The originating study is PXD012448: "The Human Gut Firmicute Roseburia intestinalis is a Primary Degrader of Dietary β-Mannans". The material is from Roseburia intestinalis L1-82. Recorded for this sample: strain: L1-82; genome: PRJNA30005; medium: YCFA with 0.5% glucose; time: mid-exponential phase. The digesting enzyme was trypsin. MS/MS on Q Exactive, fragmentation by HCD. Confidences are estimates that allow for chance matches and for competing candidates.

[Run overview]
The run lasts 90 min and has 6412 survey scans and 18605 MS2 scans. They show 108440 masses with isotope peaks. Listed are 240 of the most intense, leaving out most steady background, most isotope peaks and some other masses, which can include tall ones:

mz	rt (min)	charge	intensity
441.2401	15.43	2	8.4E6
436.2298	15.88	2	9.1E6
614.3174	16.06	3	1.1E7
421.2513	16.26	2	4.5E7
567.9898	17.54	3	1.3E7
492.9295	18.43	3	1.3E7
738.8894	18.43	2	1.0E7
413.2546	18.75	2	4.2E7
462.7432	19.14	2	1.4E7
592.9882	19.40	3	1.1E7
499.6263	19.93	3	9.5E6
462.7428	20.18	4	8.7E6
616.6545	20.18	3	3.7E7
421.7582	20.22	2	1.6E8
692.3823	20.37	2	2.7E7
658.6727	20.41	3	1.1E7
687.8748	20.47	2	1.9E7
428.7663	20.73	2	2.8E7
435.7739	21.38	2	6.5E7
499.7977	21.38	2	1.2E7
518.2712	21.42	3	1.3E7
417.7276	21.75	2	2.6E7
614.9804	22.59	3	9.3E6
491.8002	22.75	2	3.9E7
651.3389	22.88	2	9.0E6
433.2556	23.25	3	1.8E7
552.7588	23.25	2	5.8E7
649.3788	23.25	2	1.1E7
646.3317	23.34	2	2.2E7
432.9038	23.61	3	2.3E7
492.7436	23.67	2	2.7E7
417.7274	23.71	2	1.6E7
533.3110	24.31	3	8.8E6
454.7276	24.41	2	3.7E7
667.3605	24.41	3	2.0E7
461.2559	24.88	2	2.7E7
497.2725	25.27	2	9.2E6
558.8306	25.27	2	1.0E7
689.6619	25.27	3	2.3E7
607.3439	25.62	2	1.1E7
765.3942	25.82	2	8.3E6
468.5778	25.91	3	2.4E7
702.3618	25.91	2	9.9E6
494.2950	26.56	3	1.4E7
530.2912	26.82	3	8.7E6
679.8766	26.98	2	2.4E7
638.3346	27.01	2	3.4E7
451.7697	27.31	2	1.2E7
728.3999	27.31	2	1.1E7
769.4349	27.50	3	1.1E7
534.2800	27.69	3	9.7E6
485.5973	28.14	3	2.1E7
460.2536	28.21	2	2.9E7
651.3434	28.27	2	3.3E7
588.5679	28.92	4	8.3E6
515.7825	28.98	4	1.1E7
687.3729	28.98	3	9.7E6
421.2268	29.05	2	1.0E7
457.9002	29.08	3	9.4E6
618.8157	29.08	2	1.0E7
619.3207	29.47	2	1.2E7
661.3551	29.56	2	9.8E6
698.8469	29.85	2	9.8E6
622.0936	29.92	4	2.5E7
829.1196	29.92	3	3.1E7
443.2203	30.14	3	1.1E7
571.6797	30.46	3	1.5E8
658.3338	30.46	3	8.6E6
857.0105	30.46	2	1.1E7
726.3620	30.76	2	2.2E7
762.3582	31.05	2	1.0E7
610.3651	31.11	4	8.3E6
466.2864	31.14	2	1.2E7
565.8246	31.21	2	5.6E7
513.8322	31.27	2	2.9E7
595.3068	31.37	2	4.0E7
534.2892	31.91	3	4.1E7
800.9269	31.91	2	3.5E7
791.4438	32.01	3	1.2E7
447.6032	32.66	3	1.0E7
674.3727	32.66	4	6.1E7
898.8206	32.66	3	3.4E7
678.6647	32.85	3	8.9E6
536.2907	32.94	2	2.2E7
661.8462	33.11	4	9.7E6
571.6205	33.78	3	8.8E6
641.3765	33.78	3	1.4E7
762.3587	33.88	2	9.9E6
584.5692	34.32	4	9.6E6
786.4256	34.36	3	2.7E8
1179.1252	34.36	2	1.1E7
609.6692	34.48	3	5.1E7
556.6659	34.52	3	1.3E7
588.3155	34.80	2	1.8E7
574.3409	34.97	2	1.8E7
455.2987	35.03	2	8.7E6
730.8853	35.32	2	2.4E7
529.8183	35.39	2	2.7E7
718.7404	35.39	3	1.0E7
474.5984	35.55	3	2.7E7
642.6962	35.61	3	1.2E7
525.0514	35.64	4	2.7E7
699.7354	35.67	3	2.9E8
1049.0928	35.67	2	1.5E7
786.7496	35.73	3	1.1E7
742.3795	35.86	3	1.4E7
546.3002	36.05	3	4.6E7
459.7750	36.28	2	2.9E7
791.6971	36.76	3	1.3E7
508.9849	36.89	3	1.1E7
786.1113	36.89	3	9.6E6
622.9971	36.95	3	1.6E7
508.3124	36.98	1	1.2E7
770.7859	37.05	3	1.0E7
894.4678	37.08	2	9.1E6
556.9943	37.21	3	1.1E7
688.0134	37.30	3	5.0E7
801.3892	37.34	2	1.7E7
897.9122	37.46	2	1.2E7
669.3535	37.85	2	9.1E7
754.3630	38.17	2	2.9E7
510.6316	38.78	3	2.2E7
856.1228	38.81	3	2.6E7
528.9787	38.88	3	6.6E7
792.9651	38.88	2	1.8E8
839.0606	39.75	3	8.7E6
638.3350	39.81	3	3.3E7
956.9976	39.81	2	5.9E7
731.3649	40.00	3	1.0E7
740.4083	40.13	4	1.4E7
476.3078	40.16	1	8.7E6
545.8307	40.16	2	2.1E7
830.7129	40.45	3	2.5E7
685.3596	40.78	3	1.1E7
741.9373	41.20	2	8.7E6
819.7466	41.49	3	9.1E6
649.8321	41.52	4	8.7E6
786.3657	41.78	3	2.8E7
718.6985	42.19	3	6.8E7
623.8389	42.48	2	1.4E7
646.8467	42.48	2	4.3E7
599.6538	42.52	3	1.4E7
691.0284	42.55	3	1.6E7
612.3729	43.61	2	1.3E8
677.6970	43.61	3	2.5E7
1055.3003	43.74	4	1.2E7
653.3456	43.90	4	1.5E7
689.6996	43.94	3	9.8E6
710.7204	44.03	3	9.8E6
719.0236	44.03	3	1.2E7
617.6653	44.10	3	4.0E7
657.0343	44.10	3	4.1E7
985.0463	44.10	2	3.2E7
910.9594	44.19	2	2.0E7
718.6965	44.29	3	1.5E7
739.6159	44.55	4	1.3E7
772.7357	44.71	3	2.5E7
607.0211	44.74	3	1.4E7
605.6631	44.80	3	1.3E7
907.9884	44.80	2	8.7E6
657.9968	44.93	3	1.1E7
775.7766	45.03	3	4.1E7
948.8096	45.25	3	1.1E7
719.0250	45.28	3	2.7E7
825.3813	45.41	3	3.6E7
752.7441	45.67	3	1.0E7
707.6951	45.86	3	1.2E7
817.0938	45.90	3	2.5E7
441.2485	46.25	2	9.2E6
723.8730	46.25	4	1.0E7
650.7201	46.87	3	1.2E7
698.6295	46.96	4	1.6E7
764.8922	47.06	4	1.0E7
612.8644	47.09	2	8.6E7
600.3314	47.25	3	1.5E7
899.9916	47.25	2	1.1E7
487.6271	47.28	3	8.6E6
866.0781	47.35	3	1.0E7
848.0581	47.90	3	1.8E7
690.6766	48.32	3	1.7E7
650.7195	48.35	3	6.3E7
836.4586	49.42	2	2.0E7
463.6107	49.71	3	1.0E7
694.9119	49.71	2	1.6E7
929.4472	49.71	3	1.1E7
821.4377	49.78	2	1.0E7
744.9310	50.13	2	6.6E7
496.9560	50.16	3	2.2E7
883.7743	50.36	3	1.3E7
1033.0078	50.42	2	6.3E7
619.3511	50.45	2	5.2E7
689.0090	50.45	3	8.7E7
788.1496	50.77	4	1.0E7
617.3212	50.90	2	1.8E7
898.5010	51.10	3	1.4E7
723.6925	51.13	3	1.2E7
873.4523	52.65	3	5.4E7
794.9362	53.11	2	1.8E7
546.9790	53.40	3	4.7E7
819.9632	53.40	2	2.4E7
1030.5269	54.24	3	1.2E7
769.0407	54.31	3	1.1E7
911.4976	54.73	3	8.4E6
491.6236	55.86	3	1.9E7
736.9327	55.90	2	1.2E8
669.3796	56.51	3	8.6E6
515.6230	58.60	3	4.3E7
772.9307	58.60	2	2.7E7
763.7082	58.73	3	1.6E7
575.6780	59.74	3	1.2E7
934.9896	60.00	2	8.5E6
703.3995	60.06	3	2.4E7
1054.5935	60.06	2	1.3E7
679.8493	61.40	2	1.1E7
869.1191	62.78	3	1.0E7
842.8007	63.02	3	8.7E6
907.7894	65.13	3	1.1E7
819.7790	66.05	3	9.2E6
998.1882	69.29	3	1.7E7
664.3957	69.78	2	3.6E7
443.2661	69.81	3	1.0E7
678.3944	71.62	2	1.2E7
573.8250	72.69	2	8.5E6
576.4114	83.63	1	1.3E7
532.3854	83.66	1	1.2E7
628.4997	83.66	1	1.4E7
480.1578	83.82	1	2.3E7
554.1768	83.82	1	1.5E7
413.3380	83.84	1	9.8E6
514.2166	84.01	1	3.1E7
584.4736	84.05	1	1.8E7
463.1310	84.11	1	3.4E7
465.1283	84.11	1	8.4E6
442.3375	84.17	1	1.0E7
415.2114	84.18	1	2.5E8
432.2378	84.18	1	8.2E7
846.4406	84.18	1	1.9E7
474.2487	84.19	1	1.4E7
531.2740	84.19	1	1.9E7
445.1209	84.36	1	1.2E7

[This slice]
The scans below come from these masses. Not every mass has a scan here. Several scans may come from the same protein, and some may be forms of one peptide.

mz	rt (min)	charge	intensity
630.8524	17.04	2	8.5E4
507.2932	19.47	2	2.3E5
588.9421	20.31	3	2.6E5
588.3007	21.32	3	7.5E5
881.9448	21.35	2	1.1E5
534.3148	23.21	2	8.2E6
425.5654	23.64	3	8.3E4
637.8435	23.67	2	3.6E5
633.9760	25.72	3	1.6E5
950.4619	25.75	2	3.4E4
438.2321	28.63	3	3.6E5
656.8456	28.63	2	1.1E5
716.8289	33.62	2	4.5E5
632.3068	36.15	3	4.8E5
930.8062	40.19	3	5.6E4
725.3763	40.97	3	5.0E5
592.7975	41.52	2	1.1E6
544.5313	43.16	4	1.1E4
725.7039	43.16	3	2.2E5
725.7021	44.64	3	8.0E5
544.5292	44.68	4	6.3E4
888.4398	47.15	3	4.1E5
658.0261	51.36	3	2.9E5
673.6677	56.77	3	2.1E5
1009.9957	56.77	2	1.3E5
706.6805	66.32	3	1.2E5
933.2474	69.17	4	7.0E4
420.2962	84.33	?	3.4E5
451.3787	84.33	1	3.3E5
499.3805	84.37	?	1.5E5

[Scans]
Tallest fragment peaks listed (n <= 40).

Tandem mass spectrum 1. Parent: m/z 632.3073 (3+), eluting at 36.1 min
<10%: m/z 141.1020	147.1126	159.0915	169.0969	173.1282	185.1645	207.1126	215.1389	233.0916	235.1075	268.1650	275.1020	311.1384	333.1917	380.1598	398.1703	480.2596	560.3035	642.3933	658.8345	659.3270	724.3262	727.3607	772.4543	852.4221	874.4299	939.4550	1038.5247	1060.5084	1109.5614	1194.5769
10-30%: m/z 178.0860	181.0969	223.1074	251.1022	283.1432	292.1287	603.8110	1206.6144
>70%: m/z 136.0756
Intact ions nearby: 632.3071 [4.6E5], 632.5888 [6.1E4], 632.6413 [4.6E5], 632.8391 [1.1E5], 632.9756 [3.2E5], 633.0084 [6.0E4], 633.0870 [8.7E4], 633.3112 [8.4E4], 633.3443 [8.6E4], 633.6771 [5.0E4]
Best match: YSFYQPAVSKEDFWK (confidence 99%)
Source protein: Penicillinase repressor (blaI, C7G783)
Peaks accounted for: 136.0756 imm. Y | 141.1020 internal PA-CO | 147.1126 y1 | 159.0915 imm. W | 169.0969 internal PA | 207.1126 internal SF-CO | 223.1074 a2 | 233.0916 b2-H2O | 235.1075 internal SF | 251.1022 b2 | 268.1650 internal PAV | 283.1432 internal FY-CO | 292.1287 internal YQ | 311.1384 internal FY | 333.1917 y2 | 380.1598 b3-H2O | 398.1703 b3 | 480.2596 y3 | 603.8110 y10^2 | 658.8345 y11-H2O^2 | 659.3270 y11-NH3^2 | 724.3262 y5 | 852.4221 y6 | 939.4550 y7 | 1038.5247 y8 | 1109.5614 y9 | 1206.6144 y10

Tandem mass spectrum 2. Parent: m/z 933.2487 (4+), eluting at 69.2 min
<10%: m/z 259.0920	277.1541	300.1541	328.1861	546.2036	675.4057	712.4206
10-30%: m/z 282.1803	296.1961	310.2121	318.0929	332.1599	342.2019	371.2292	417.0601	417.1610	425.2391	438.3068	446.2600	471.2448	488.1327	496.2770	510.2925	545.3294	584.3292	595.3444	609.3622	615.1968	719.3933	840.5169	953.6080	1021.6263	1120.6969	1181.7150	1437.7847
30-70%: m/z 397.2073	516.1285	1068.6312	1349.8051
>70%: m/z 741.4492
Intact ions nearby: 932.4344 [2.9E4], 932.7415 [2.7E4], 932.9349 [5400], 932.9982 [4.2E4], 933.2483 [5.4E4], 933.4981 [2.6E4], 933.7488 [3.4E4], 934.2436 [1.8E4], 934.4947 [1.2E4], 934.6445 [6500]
Best match: unknown

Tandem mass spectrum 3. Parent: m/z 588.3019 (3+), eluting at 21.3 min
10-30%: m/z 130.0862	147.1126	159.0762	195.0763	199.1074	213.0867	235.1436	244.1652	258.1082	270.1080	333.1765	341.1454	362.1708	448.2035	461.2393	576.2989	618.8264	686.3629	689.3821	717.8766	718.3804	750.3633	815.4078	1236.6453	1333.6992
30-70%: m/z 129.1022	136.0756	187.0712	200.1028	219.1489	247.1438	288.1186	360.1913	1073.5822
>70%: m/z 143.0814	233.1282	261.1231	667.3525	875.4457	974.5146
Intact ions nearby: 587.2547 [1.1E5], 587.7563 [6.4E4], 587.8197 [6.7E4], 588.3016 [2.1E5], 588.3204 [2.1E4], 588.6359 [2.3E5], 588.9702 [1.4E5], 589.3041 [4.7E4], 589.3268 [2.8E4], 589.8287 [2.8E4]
Best match: AAGETPYVVGEIKDGEK (confidence 99%)
Source protein: Phosphoribosylformylglycinamidine cyclo-ligase (purM, A0AAQ2UAS9)
Peaks accounted for: 129.1022 y1-H2O | 130.0862 y1-NH3 | 136.0756 imm. Y | 143.0814 b2 | 147.1126 y1 | 159.0762 internal GE-CO | 187.0712 internal GE | 199.1074 internal TP | 200.1028 b3 | 233.1282 internal PY-CO | 258.1082 internal AGE | 261.1231 internal PY | 270.1080 internal GET-H2O | 288.1186 internal GET | 333.1765 y3 | 360.1913 internal PYV | 362.1708 internal TPY | 448.2035 y4 | 461.2393 internal TPYV | 576.2989 y5 | 618.8264 y11^2 | 667.3525 y12^2 | 689.3821 y6 | 717.8766 y13^2 | 718.3804 y13^2 13C | 875.4457 y8 | 974.5146 y9 | 1073.5822 y10 | 1236.6453 y11 | 1333.6992 y12

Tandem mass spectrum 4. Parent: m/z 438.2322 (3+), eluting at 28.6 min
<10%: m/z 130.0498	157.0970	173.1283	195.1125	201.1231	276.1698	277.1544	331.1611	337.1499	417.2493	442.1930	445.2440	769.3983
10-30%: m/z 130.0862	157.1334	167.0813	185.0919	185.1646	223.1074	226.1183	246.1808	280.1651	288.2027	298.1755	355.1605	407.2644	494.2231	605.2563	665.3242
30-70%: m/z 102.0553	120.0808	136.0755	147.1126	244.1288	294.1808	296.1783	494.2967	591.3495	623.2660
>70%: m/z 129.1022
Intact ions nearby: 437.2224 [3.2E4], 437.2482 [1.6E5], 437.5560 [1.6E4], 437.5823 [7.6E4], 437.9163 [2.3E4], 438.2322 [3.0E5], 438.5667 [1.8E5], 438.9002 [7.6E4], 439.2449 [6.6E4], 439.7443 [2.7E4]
Best match: KDSYEVPSIFK (confidence 99%)
Source protein: Phosphoribosylformylglycinamidine cyclo-ligase (purM, A0AAQ2UAS9)
Peaks accounted for: 102.0553 imm. E | 120.0808 imm. F | 129.1022 y1-H2O | 130.0862 y1-NH3 | 136.0755 imm. Y | 147.1126 y1 | 157.0970 internal PS-CO | 167.0813 internal PS-H2O | 173.1283 internal SI-CO | 185.0919 internal PS | 201.1231 internal SI | 226.1183 b2-H2O | 244.1288 b2 | 276.1698 y2-H2O | 277.1544 y2-NH3 | 280.1651 internal PSI-H2O | 294.1808 y2 | 296.1783 y5^2 | 298.1755 internal PSI | 331.1611 b3 | 407.2644 y3 | 445.2440 internal PSIF | 494.2231 b4 | 494.2967 y4 | 591.3495 y5 | 605.2563 b5-H2O | 623.2660 b5

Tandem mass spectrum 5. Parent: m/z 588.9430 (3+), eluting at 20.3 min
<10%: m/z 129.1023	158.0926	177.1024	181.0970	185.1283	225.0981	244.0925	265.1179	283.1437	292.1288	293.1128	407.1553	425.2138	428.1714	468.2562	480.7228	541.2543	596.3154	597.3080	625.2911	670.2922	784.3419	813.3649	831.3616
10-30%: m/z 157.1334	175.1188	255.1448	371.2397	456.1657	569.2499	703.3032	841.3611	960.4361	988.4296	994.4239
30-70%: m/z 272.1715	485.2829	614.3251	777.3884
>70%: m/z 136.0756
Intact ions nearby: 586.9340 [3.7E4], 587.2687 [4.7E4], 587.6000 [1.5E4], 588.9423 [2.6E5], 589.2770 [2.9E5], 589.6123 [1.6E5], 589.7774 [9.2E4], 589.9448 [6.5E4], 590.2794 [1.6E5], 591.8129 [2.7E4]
Best match: AC[Carbamidomethyl]SHITGGGFYENVPR (confidence 99%)
Source protein: Phosphoribosylformylglycinamidine cyclo-ligase (purM, A0AAQ2UAS9)
Peaks accounted for: 136.0756 imm. Y | 158.0926 y1-NH3 | 175.1188 y1 | 225.0981 internal SH | 244.0925 internal EN | 255.1448 y2-NH3 | 265.1179 internal YE-CO | 272.1715 y2 | 293.1128 internal YE | 371.2397 y3 | 407.1553 internal YEN | 428.1714 a4 | 456.1657 b4 | 468.2562 y4-NH3 | 485.2829 y4 | 541.2543 a5 | 569.2499 b5 | 596.3154 y5-H2O | 614.3251 y5 | 670.2922 b6 | 777.3884 y6 | 784.3419 b8 | 813.3649 a9 | 841.3611 b9 | 960.4361 a10 | 988.4296 b10

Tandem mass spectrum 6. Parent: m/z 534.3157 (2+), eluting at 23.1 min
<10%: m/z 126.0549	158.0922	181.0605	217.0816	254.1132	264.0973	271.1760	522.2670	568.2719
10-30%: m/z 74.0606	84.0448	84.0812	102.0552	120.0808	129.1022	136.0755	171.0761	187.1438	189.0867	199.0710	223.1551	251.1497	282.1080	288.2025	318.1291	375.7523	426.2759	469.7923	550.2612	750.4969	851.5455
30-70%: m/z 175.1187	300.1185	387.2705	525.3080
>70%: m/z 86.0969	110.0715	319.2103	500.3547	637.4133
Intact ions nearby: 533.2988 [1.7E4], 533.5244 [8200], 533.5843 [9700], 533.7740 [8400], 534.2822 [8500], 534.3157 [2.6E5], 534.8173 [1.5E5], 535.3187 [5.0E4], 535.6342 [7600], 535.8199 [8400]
Best match: GAVDQPLVLR (confidence 90%)
Source protein: ATP-dependent RNA helicase CshA (ROSINTL182_06956, C7GAM6)
Peaks accounted for: 84.0448 imm. Q-NH3 | 86.0969 imm. L/I | 158.0922 y1-NH3 | 175.1187 y1 | 271.1760 y2-NH3 | 288.2025 y2 | 387.2705 y3 | 500.3547 y4 | 525.3080 parent-H2O^2 | 550.2612 b6-H2O | 568.2719 b6

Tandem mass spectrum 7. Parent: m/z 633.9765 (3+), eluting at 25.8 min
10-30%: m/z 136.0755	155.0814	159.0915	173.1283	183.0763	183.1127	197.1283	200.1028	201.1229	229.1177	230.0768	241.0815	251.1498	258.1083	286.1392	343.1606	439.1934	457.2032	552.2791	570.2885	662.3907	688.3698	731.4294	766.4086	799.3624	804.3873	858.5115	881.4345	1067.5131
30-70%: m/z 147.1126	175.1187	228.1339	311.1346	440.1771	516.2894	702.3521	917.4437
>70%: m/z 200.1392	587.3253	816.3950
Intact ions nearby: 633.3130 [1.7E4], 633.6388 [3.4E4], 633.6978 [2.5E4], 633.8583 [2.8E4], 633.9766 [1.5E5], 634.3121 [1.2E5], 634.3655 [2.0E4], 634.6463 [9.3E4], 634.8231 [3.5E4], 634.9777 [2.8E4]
Best match: QAQEILDNATNDANNIR (confidence 99%)
Source protein: ATPase (RIL182_01880, C7G7Q7)
Peaks accounted for: 175.1187 y1 | 183.0763 b2-NH3 | 200.1028 b2 | 200.1392 internal NI-CO | 201.1229 internal LD-CO | 228.1339 internal NI | 229.1177 internal LD | 230.0768 internal DN | 258.1083 internal QE | 311.1346 b3-NH3 | 343.1606 internal LDN | 439.1934 b4-H2O | 440.1771 b4-NH3 | 457.2032 b4 | 516.2894 y4 | 552.2791 b5-H2O | 570.2885 b5 | 587.3253 y5 | 702.3521 y6 | 799.3624 y7-NH3 | 816.3950 y7 | 917.4437 y8

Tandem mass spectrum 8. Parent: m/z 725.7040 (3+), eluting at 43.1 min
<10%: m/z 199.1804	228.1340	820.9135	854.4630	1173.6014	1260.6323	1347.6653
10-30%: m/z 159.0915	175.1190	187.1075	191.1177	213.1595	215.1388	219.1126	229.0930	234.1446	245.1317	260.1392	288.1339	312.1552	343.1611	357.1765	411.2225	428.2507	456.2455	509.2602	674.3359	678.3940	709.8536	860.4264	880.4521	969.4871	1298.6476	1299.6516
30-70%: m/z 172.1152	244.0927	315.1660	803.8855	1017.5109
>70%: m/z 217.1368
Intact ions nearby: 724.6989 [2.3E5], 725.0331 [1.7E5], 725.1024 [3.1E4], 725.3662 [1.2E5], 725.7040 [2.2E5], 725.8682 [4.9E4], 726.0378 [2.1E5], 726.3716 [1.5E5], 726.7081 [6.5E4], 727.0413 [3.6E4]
Best match: AGDVLIGMASSGVHSN[Deamidated]GFSLVR (confidence 95%)
Source protein: Phosphoribosylformylglycinamidine cyclo-ligase (purM, A0AAQ2UAS9)
Peaks accounted for: 175.1190 y1 | 213.1595 internal VL | 244.0927 b3 | 315.1660 a4 | 343.1611 b4 | 428.2507 a5 | 456.2455 b5 | 509.2602 y9^2 | 674.3359 y13^2 | 678.3940 y6 | 709.8536 y14^2 | 803.8855 y16^2 | 860.4264 y17^2 | 880.4521 y8 | 1017.5109 y9 | 1173.6014 y11 | 1260.6323 y12 | 1347.6653 y13

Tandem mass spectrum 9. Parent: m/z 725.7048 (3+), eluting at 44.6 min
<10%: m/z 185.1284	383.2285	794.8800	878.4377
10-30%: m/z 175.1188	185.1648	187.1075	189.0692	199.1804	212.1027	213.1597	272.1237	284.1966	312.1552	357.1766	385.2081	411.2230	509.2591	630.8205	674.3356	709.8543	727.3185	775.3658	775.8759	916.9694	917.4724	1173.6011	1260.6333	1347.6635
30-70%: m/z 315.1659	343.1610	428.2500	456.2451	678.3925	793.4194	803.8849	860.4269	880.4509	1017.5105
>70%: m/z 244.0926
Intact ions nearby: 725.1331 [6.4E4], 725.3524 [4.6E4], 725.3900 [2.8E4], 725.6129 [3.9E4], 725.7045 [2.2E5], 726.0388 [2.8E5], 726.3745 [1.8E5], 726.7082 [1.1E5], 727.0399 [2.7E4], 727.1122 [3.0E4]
Same precursor as scan 8. Shared peaks include scan 8's y9^2, y11, y12, y13, y13^2, y14^2, y16^2 and y17^2.
Best match: AGDVLIGMASSGVHSN[Deamidated]GFSLVR (confidence 99%)
Source protein: Phosphoribosylformylglycinamidine cyclo-ligase (purM, A0AAQ2UAS9)
Peaks accounted for: 175.1188 y1 | 185.1648 internal VL-CO | 189.0692 internal GM | 213.1597 internal VL | 244.0926 b3 | 272.1237 internal GDV | 284.1966 internal LIG | 315.1659 a4 | 343.1610 b4 | 385.2081 internal GDVL | 428.2500 a5 | 456.2451 b5 | 509.2591 y9^2 | 630.8205 y12^2 | 674.3356 y13^2 | 678.3925 y6 | 709.8543 y14^2 | 793.4194 y7 | 794.8800 y16-H2O^2 | 803.8849 y16^2 | 860.4269 y17^2 | 880.4509 y8 | 916.9694 y18^2 | 917.4724 y18^2 13C | 1017.5105 y9 | 1173.6011 y11 | 1260.6333 y12 | 1347.6635 y13

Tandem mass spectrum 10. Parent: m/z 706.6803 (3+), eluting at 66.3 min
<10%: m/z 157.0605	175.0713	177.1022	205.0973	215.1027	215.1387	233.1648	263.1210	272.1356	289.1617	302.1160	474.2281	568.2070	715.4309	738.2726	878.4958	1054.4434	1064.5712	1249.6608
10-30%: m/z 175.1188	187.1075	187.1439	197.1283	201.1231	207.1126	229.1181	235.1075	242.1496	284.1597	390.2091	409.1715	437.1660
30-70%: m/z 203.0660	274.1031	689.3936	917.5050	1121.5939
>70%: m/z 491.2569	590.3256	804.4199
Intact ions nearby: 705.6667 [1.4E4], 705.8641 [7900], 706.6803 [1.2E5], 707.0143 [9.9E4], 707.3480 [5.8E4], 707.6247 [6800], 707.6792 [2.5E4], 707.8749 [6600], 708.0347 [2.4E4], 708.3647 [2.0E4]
Best match: SDAYMSTLQGFLDVVTTNR (confidence 99%)
Source protein: ATPase (RIL182_01880, C7G7Q7)
Peaks accounted for: 175.0713 a2 | 175.1188 y1 | 177.1022 internal GF-CO | 187.1075 internal DV-CO | 187.1439 internal TL-CO | 197.1283 internal TL-H2O | 201.1231 internal VT | 203.0660 b2 | 205.0973 internal GF | 207.1126 internal AY-CO | 215.1027 internal DV | 215.1387 internal TL | 229.1181 internal LD | 235.1075 internal AY | 242.1496 internal LQ | 272.1356 y2-NH3 | 274.1031 b3 | 289.1617 y2 | 390.2091 y3 | 409.1715 a4 | 437.1660 b4 | 474.2281 y4-NH3 | 491.2569 y4 | 568.2070 b5 | 590.3256 y5 | 689.3936 y6 | 738.2726 b7-H2O | 804.4199 y7 | 917.5050 y8 | 1054.4434 b10 | 1064.5712 y9 | 1121.5939 y10 | 1249.6608 y11

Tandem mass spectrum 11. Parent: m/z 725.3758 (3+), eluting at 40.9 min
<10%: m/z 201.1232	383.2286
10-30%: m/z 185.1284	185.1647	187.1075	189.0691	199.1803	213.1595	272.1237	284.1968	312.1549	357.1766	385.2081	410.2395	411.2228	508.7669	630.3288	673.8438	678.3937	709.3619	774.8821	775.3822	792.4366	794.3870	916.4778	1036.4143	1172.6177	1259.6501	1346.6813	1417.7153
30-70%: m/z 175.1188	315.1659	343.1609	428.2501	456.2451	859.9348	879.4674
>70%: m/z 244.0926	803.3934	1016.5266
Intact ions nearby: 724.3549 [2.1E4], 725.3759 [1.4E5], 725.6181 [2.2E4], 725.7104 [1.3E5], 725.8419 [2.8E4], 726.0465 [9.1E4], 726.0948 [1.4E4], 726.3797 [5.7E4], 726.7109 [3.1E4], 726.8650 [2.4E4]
Against scan 8, the neutral mass is about 0.98 Da lighter. Recurring here: that scan's b3, b4, b5, y1 and y6. Moved by the same mass, divided by the ion's charge: that scan's y8 to 879.4674, y9 to 1016.5266, y9^2 to 508.7669, y11 to 1172.6177, y12 to 1259.6501.
Best match: AGDVLIGMASSGVHSNGFSLVR (confidence 99%)
Source protein: Phosphoribosylformylglycinamidine cyclo-ligase (purM, A0AAQ2UAS9)
Peaks accounted for: 175.1188 y1 | 185.1647 internal VL-CO | 189.0691 internal GM | 201.1232 internal SL | 213.1595 internal VL | 244.0926 b3 | 272.1237 internal GDV | 284.1968 internal LIG | 315.1659 a4 | 343.1609 b4 | 385.2081 internal GDVL | 428.2501 a5 | 456.2451 b5 | 508.7669 y9^2 | 630.3288 y12^2 | 673.8438 y13^2 | 678.3937 y6 | 709.3619 y14^2 | 774.8821 y15^2 | 775.3822 y15^2 13C | 792.4366 y7 | 794.3870 y16-H2O^2 | 803.3934 y16^2 | 859.9348 y17^2 | 879.4674 y8 | 916.4778 y18^2 | 1016.5266 y9 | 1172.6177 y11 | 1259.6501 y12 | 1346.6813 y13 | 1417.7153 y14

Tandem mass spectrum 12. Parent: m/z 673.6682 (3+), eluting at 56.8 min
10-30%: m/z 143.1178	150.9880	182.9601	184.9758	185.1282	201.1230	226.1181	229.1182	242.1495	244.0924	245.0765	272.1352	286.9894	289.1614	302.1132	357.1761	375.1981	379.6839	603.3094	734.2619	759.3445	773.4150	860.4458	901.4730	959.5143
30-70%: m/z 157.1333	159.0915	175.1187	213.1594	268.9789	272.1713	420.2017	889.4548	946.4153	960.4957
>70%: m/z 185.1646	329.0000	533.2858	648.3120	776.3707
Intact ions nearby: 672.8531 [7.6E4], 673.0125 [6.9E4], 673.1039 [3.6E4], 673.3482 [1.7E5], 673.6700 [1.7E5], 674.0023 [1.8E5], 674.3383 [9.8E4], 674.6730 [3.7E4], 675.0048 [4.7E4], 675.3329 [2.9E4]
Best match: VIWDSTEDLALQDIMNR (confidence 99%)
Source protein: Penicillinase repressor (blaI, C7G783)
Peaks accounted for: 157.1333 internal LA-CO | 159.0915 imm. W | 175.1187 y1 | 185.1282 internal LA | 185.1646 a2 | 201.1230 internal DL-CO | 213.1594 b2 | 229.1182 internal DL | 242.1495 internal LQ | 244.0924 internal QD | 245.0765 internal ED | 272.1352 y2-NH3 | 289.1614 y2 | 302.1132 internal WD | 357.1761 internal LQD | 379.6839 y6-H2O^2 | 420.2017 y3 | 533.2858 y4 | 648.3120 y5 | 759.3445 y6-NH3 | 776.3707 y6 | 889.4548 y7 | 946.4153 b8 | 960.4957 y8

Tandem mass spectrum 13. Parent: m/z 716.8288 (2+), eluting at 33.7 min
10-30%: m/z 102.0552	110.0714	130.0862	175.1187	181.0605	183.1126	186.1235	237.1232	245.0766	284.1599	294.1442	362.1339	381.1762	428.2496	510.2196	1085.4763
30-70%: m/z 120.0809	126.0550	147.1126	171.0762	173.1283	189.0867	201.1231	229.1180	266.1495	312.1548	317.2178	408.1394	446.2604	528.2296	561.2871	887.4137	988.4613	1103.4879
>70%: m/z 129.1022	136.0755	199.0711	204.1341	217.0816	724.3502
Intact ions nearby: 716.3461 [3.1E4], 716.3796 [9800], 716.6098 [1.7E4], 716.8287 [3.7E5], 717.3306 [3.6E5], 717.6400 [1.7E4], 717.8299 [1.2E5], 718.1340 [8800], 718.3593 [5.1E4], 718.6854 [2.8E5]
Best match: ESLDTYYDELGK (confidence 99%)
Source protein: Phosphoribosylformylglycinamidine cyclo-ligase (purM, A0AAQ2UAS9)
Peaks accounted for: 102.0552 a1 | 129.1022 y1-H2O | 130.0862 y1-NH3 | 136.0755 imm. Y | 147.1126 y1 | 173.1283 internal SL-CO | 183.1126 internal SL-H2O | 186.1235 y2-H2O | 189.0867 a2 | 199.0711 b2-H2O | 201.1231 internal SL | 204.1341 y2 | 217.0816 b2 | 229.1180 internal LD | 245.0766 internal DE | 312.1548 b3-H2O | 317.2178 y3 | 408.1394 internal YDE | 428.2496 y4-H2O | 446.2604 y4 | 528.2296 b5-H2O | 561.2871 y5 | 724.3502 y6 | 887.4137 y7 | 988.4613 y8 | 1085.4763 y9-H2O | 1103.4879 y9

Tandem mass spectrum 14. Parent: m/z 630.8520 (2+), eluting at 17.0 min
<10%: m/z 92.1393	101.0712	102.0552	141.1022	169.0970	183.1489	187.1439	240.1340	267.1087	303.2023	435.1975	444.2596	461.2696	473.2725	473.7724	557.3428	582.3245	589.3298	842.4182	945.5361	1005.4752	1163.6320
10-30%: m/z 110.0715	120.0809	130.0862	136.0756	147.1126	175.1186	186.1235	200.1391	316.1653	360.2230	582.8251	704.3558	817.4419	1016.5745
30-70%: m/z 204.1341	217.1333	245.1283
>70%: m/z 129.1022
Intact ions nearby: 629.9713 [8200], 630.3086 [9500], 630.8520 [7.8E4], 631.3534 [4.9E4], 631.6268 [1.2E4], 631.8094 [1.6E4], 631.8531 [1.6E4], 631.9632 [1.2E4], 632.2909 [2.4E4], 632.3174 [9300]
Best match: LMAKKGQVEEK (confidence 65%); or something unlisted (confidence 35%)
Source protein: Phosphoribosylformylglycinamidine cyclo-ligase (purM, A0AAQ2UAS9), if the peptide is right
Peaks accounted for: 101.0712 imm. Q | 102.0552 imm. E | 129.1022 y1-H2O | 130.0862 y1-NH3 | 147.1126 y1 | 217.1333 a2 | 245.1283 b2 | 316.1653 b3 | 444.2596 b4 | 473.2725 y8^2 | 473.7724 y8^2 13C | 817.4419 y7 | 945.5361 y8 | 1016.5745 y9

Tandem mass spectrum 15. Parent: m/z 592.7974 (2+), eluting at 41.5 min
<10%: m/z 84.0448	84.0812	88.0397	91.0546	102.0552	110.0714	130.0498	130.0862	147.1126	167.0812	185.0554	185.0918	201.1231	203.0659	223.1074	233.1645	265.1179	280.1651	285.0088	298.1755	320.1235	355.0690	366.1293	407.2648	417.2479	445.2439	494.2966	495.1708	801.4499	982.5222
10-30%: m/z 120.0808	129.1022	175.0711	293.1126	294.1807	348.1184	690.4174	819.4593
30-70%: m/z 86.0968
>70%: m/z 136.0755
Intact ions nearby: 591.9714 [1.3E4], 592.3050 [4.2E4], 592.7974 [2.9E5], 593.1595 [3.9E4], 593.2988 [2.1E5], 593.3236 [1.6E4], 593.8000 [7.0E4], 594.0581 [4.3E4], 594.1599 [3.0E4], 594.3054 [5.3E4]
Relative to scan 4, the neutral mass is about 128.09 Da lighter. Recurring here: that scan's y1, y2, y3 and y4. Shifted by that mass: that scan's b3 to 203.0659 (b2 here), b4 to 366.1293 (b3 here), b5 to 495.1708 (b4 here).
Best match: DSYEVPSIFK (confidence 99%)
Source protein: Phosphoribosylformylglycinamidine cyclo-ligase (purM, A0AAQ2UAS9)
Peaks accounted for: 84.0448 imm. E-H2O | 84.0812 imm. K-NH3 | 86.0968 imm. L/I | 88.0397 a1 | 102.0552 imm. E | 120.0808 imm. F | 129.1022 y1-H2O | 130.0862 y1-NH3 | 136.0755 imm. Y | 147.1126 y1 | 167.0812 internal PS-H2O | 175.0711 a2 | 185.0554 b2-H2O | 185.0918 internal PS | 201.1231 internal SI | 203.0659 b2 | 265.1179 internal YE-CO | 280.1651 internal PSI-H2O | 293.1126 internal YE | 294.1807 y2 | 298.1755 internal PSI | 348.1184 b3-H2O | 366.1293 b3 | 407.2648 y3 | 445.2439 internal PSIF | 494.2966 y4 | 495.1708 b4 | 690.4174 y6 | 801.4499 y7-H2O | 819.4593 y7 | 982.5222 y8

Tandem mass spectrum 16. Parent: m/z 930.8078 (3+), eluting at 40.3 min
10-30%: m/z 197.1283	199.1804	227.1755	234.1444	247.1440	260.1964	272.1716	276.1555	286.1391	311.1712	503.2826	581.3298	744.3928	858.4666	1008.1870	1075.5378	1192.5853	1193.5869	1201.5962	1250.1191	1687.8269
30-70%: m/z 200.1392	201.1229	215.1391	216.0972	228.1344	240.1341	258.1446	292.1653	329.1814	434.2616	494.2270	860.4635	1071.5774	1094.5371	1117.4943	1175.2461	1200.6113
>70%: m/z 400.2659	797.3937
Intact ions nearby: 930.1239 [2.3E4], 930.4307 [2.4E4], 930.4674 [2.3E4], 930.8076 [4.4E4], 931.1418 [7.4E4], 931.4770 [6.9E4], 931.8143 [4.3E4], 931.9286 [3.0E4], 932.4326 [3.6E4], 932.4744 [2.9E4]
Best match: KYVQGTMRPEVLTGLGGFSGAFSMEK (confidence 90%)
Source protein: Phosphoribosylformylglycinamidine cyclo-ligase (purM, A0AAQ2UAS9)
Peaks accounted for: 216.0972 internal SGA | 228.1344 internal GLG | 258.1446 y2-H2O | 276.1555 y2 | 292.1653 b2 | 329.1814 internal TGLG | 494.2270 y4 | 1117.4943 y11 | 1250.1191 y24^2

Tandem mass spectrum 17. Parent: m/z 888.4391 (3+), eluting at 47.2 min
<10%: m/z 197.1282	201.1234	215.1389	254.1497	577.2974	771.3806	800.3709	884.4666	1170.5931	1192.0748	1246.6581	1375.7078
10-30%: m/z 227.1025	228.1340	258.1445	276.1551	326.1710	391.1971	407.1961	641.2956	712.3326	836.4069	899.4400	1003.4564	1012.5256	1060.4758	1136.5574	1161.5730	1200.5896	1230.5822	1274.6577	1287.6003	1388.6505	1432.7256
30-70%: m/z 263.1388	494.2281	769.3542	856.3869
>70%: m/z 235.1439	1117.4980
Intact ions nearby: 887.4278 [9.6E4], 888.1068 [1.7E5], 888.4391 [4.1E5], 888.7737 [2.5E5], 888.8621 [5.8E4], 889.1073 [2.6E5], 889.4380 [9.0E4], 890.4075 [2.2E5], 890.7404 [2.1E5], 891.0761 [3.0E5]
Best match: YVQGTMRPEVLTGLGGFSGAFSMEK via the M+1 peak (confidence 99%)
Source protein: Phosphoribosylformylglycinamidine cyclo-ligase (purM, A0AAQ2UAS9)
Peaks accounted for: 197.1282 internal LT-H2O | 215.1389 internal LT | 227.1025 internal PE | 228.1340 internal VQ | 235.1439 a2 | 258.1445 y2-H2O | 263.1388 b2 | 276.1551 y2 | 326.1710 internal PEV | 391.1971 b3 | 407.1961 y3 | 494.2281 y4 | 641.2956 y5 | 712.3326 y6 | 769.3542 y7 | 836.4069 b7 | 856.3869 y8 | 1003.4564 y9 | 1060.4758 y10 | 1117.4980 y11 | 1136.5574 y22^2 | 1161.5730 b10 | 1192.0748 y23-NH3^2 | 1200.5896 y23^2 | 1230.5822 y12 | 1246.6581 a11 | 1274.6577 b11 | 1287.6003 y13 | 1375.7078 b12 | 1388.6505 y14 | 1432.7256 b13

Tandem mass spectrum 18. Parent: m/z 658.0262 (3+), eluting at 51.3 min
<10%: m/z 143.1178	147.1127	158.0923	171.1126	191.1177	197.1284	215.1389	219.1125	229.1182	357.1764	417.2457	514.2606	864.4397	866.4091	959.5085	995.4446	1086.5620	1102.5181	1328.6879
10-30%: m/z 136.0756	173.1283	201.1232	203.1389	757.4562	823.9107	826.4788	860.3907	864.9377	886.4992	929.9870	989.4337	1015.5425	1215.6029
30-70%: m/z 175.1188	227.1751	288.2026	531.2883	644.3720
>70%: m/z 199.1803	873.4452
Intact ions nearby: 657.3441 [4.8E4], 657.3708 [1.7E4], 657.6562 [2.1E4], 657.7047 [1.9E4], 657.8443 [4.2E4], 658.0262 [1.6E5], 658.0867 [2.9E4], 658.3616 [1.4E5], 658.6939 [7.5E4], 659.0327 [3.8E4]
Best match: IIVNRETMEELLNELR (confidence 99%)
Source protein: ATPase (RIL182_01880, C7G7Q7)
Peaks accounted for: 158.0923 y1-NH3 | 175.1188 y1 | 199.1803 a2 | 227.1751 b2 | 288.2026 y2 | 357.1764 internal LNE | 417.2457 y3 | 514.2606 y4-NH3 | 531.2883 y4 | 644.3720 y5 | 757.4562 y6 | 823.9107 y13^2 | 826.4788 b7 | 864.4397 y14-H2O^2 | 864.9377 y14-NH3^2 | 873.4452 y14^2 | 886.4992 y7 | 929.9870 y15^2 | 1015.5425 y8 | 1086.5620 b9 | 1215.6029 b10 | 1328.6879 b11

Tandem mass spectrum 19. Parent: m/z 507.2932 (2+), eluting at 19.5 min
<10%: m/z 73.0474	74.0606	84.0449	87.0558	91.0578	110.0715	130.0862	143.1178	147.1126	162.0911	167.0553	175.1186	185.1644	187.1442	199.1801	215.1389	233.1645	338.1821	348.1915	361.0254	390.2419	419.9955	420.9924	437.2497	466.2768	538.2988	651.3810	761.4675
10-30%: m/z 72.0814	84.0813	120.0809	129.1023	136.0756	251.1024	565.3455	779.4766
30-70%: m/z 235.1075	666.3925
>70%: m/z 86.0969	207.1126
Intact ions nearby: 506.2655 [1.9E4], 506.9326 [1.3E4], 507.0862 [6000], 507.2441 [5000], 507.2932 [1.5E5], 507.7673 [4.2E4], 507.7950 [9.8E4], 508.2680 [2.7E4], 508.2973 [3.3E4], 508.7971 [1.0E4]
Best match: SFLTVYRK (confidence 99%)
Source protein: Penicillinase repressor (blaI, C7G783)
Peaks accounted for: 72.0814 imm. V | 74.0606 imm. T | 84.0813 imm. K-NH3 | 86.0969 imm. L/I | 120.0809 imm. F | 129.1023 y1-H2O | 130.0862 y1-NH3 | 136.0756 imm. Y | 147.1126 y1 | 187.1442 internal LT-CO | 207.1126 a2 | 215.1389 internal LT | 235.1075 b2 | 348.1915 b3 | 390.2419 y6^2 | 466.2768 y3 | 565.3455 y4 | 666.3925 y5 | 761.4675 y6-H2O | 779.4766 y6

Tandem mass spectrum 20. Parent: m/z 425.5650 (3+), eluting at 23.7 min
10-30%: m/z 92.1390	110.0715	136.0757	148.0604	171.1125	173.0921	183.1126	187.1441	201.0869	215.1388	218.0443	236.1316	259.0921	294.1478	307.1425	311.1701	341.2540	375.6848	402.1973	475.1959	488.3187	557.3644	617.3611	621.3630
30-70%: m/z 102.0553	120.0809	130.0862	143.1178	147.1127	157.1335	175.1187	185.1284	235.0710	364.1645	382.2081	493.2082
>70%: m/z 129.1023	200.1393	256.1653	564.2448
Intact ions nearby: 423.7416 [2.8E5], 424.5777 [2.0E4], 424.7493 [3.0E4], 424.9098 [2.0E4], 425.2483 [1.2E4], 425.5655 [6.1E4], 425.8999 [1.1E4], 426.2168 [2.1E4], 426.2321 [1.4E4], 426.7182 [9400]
Best match: IAAIVSGVAEGC[Carbamidomethyl]K (confidence 99%)
Source protein: Phosphoribosylformylglycinamidine cyclo-ligase (purM, A0AAQ2UAS9)
Peaks accounted for: 102.0553 imm. E | 129.1023 y1-H2O | 130.0862 y1-NH3 | 147.1127 y1 | 157.1335 a2 | 185.1284 b2 | 256.1653 b3 | 307.1425 y2 | 364.1645 y3 | 475.1959 y4-H2O | 493.2082 y4 | 564.2448 y5

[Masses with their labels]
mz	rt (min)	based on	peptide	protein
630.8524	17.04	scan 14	LMAKKGQVEEK (uncertain)	purM, if the peptide is right
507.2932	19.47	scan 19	SFLTVYRK	blaI
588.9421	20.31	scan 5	AC[Carbamidomethyl]SHITGGGFYENVPR	purM
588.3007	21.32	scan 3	AAGETPYVVGEIKDGEK	purM
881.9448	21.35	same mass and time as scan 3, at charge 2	AAGETPYVVGEIKDGEK	purM
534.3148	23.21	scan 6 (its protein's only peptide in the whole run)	GAVDQPLVLR	ATP-dependent RNA helicase CshA (C7GAM6) (rests on one peptide)
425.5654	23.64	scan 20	IAAIVSGVAEGC[Carbamidomethyl]K	purM
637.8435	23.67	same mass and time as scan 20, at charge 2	IAAIVSGVAEGC[Carbamidomethyl]K	purM
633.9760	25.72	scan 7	QAQEILDNATNDANNIR	ATPase (C7G7Q7)
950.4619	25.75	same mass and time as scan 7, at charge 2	QAQEILDNATNDANNIR	ATPase (C7G7Q7)
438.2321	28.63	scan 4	KDSYEVPSIFK	purM
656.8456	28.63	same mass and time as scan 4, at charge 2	KDSYEVPSIFK	purM
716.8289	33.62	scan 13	ESLDTYYDELGK	purM
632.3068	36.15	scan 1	YSFYQPAVSKEDFWK	blaI
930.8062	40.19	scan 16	KYVQGTMRPEVLTGLGGFSGAFSMEK	purM
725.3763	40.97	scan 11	AGDVLIGMASSGVHSNGFSLVR	purM
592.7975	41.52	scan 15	DSYEVPSIFK	purM
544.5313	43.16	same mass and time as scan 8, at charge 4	AGDVLIGMASSGVHSN[Deamidated]GFSLVR	purM
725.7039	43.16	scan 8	AGDVLIGMASSGVHSN[Deamidated]GFSLVR	purM
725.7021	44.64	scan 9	AGDVLIGMASSGVHSN[Deamidated]GFSLVR	purM
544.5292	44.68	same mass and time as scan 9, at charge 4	AGDVLIGMASSGVHSN[Deamidated]GFSLVR	purM
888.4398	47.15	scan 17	YVQGTMRPEVLTGLGGFSGAFSMEK via the M+1 peak	purM
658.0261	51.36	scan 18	IIVNRETMEELLNELR	ATPase (C7G7Q7)
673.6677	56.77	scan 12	VIWDSTEDLALQDIMNR	blaI
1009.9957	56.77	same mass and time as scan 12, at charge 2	VIWDSTEDLALQDIMNR	blaI
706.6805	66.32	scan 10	SDAYMSTLQGFLDVVTTNR	ATPase (C7G7Q7)
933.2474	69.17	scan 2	unknown	-
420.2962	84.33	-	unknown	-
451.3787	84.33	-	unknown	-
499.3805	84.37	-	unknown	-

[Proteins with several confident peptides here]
- Scans 1, 12 and 19: 3 peptides of Penicillinase repressor (blaI, C7G783). These scans cover residues 16-32, 57-64 and 67-81 of its 124 residues.
- Scans 3, 4, 5, 8, 9, 11, 13, 15, 16, 17 and 20: 9 peptides of Phosphoribosylformylglycinamidine cyclo-ligase (purM, A0AAQ2UAS9). These scans cover residues 22-47, 115-127, 173-194, 202-213, 242-257, 269-279 and 320-336 of its 341 residues. Scan 14 may belong here too.
- Scans 7, 10 and 18: 3 peptides of ATPase (RIL182_01880, C7G7Q7). These scans cover residues 29-44, 110-126 and 155-173 of its 201 residues.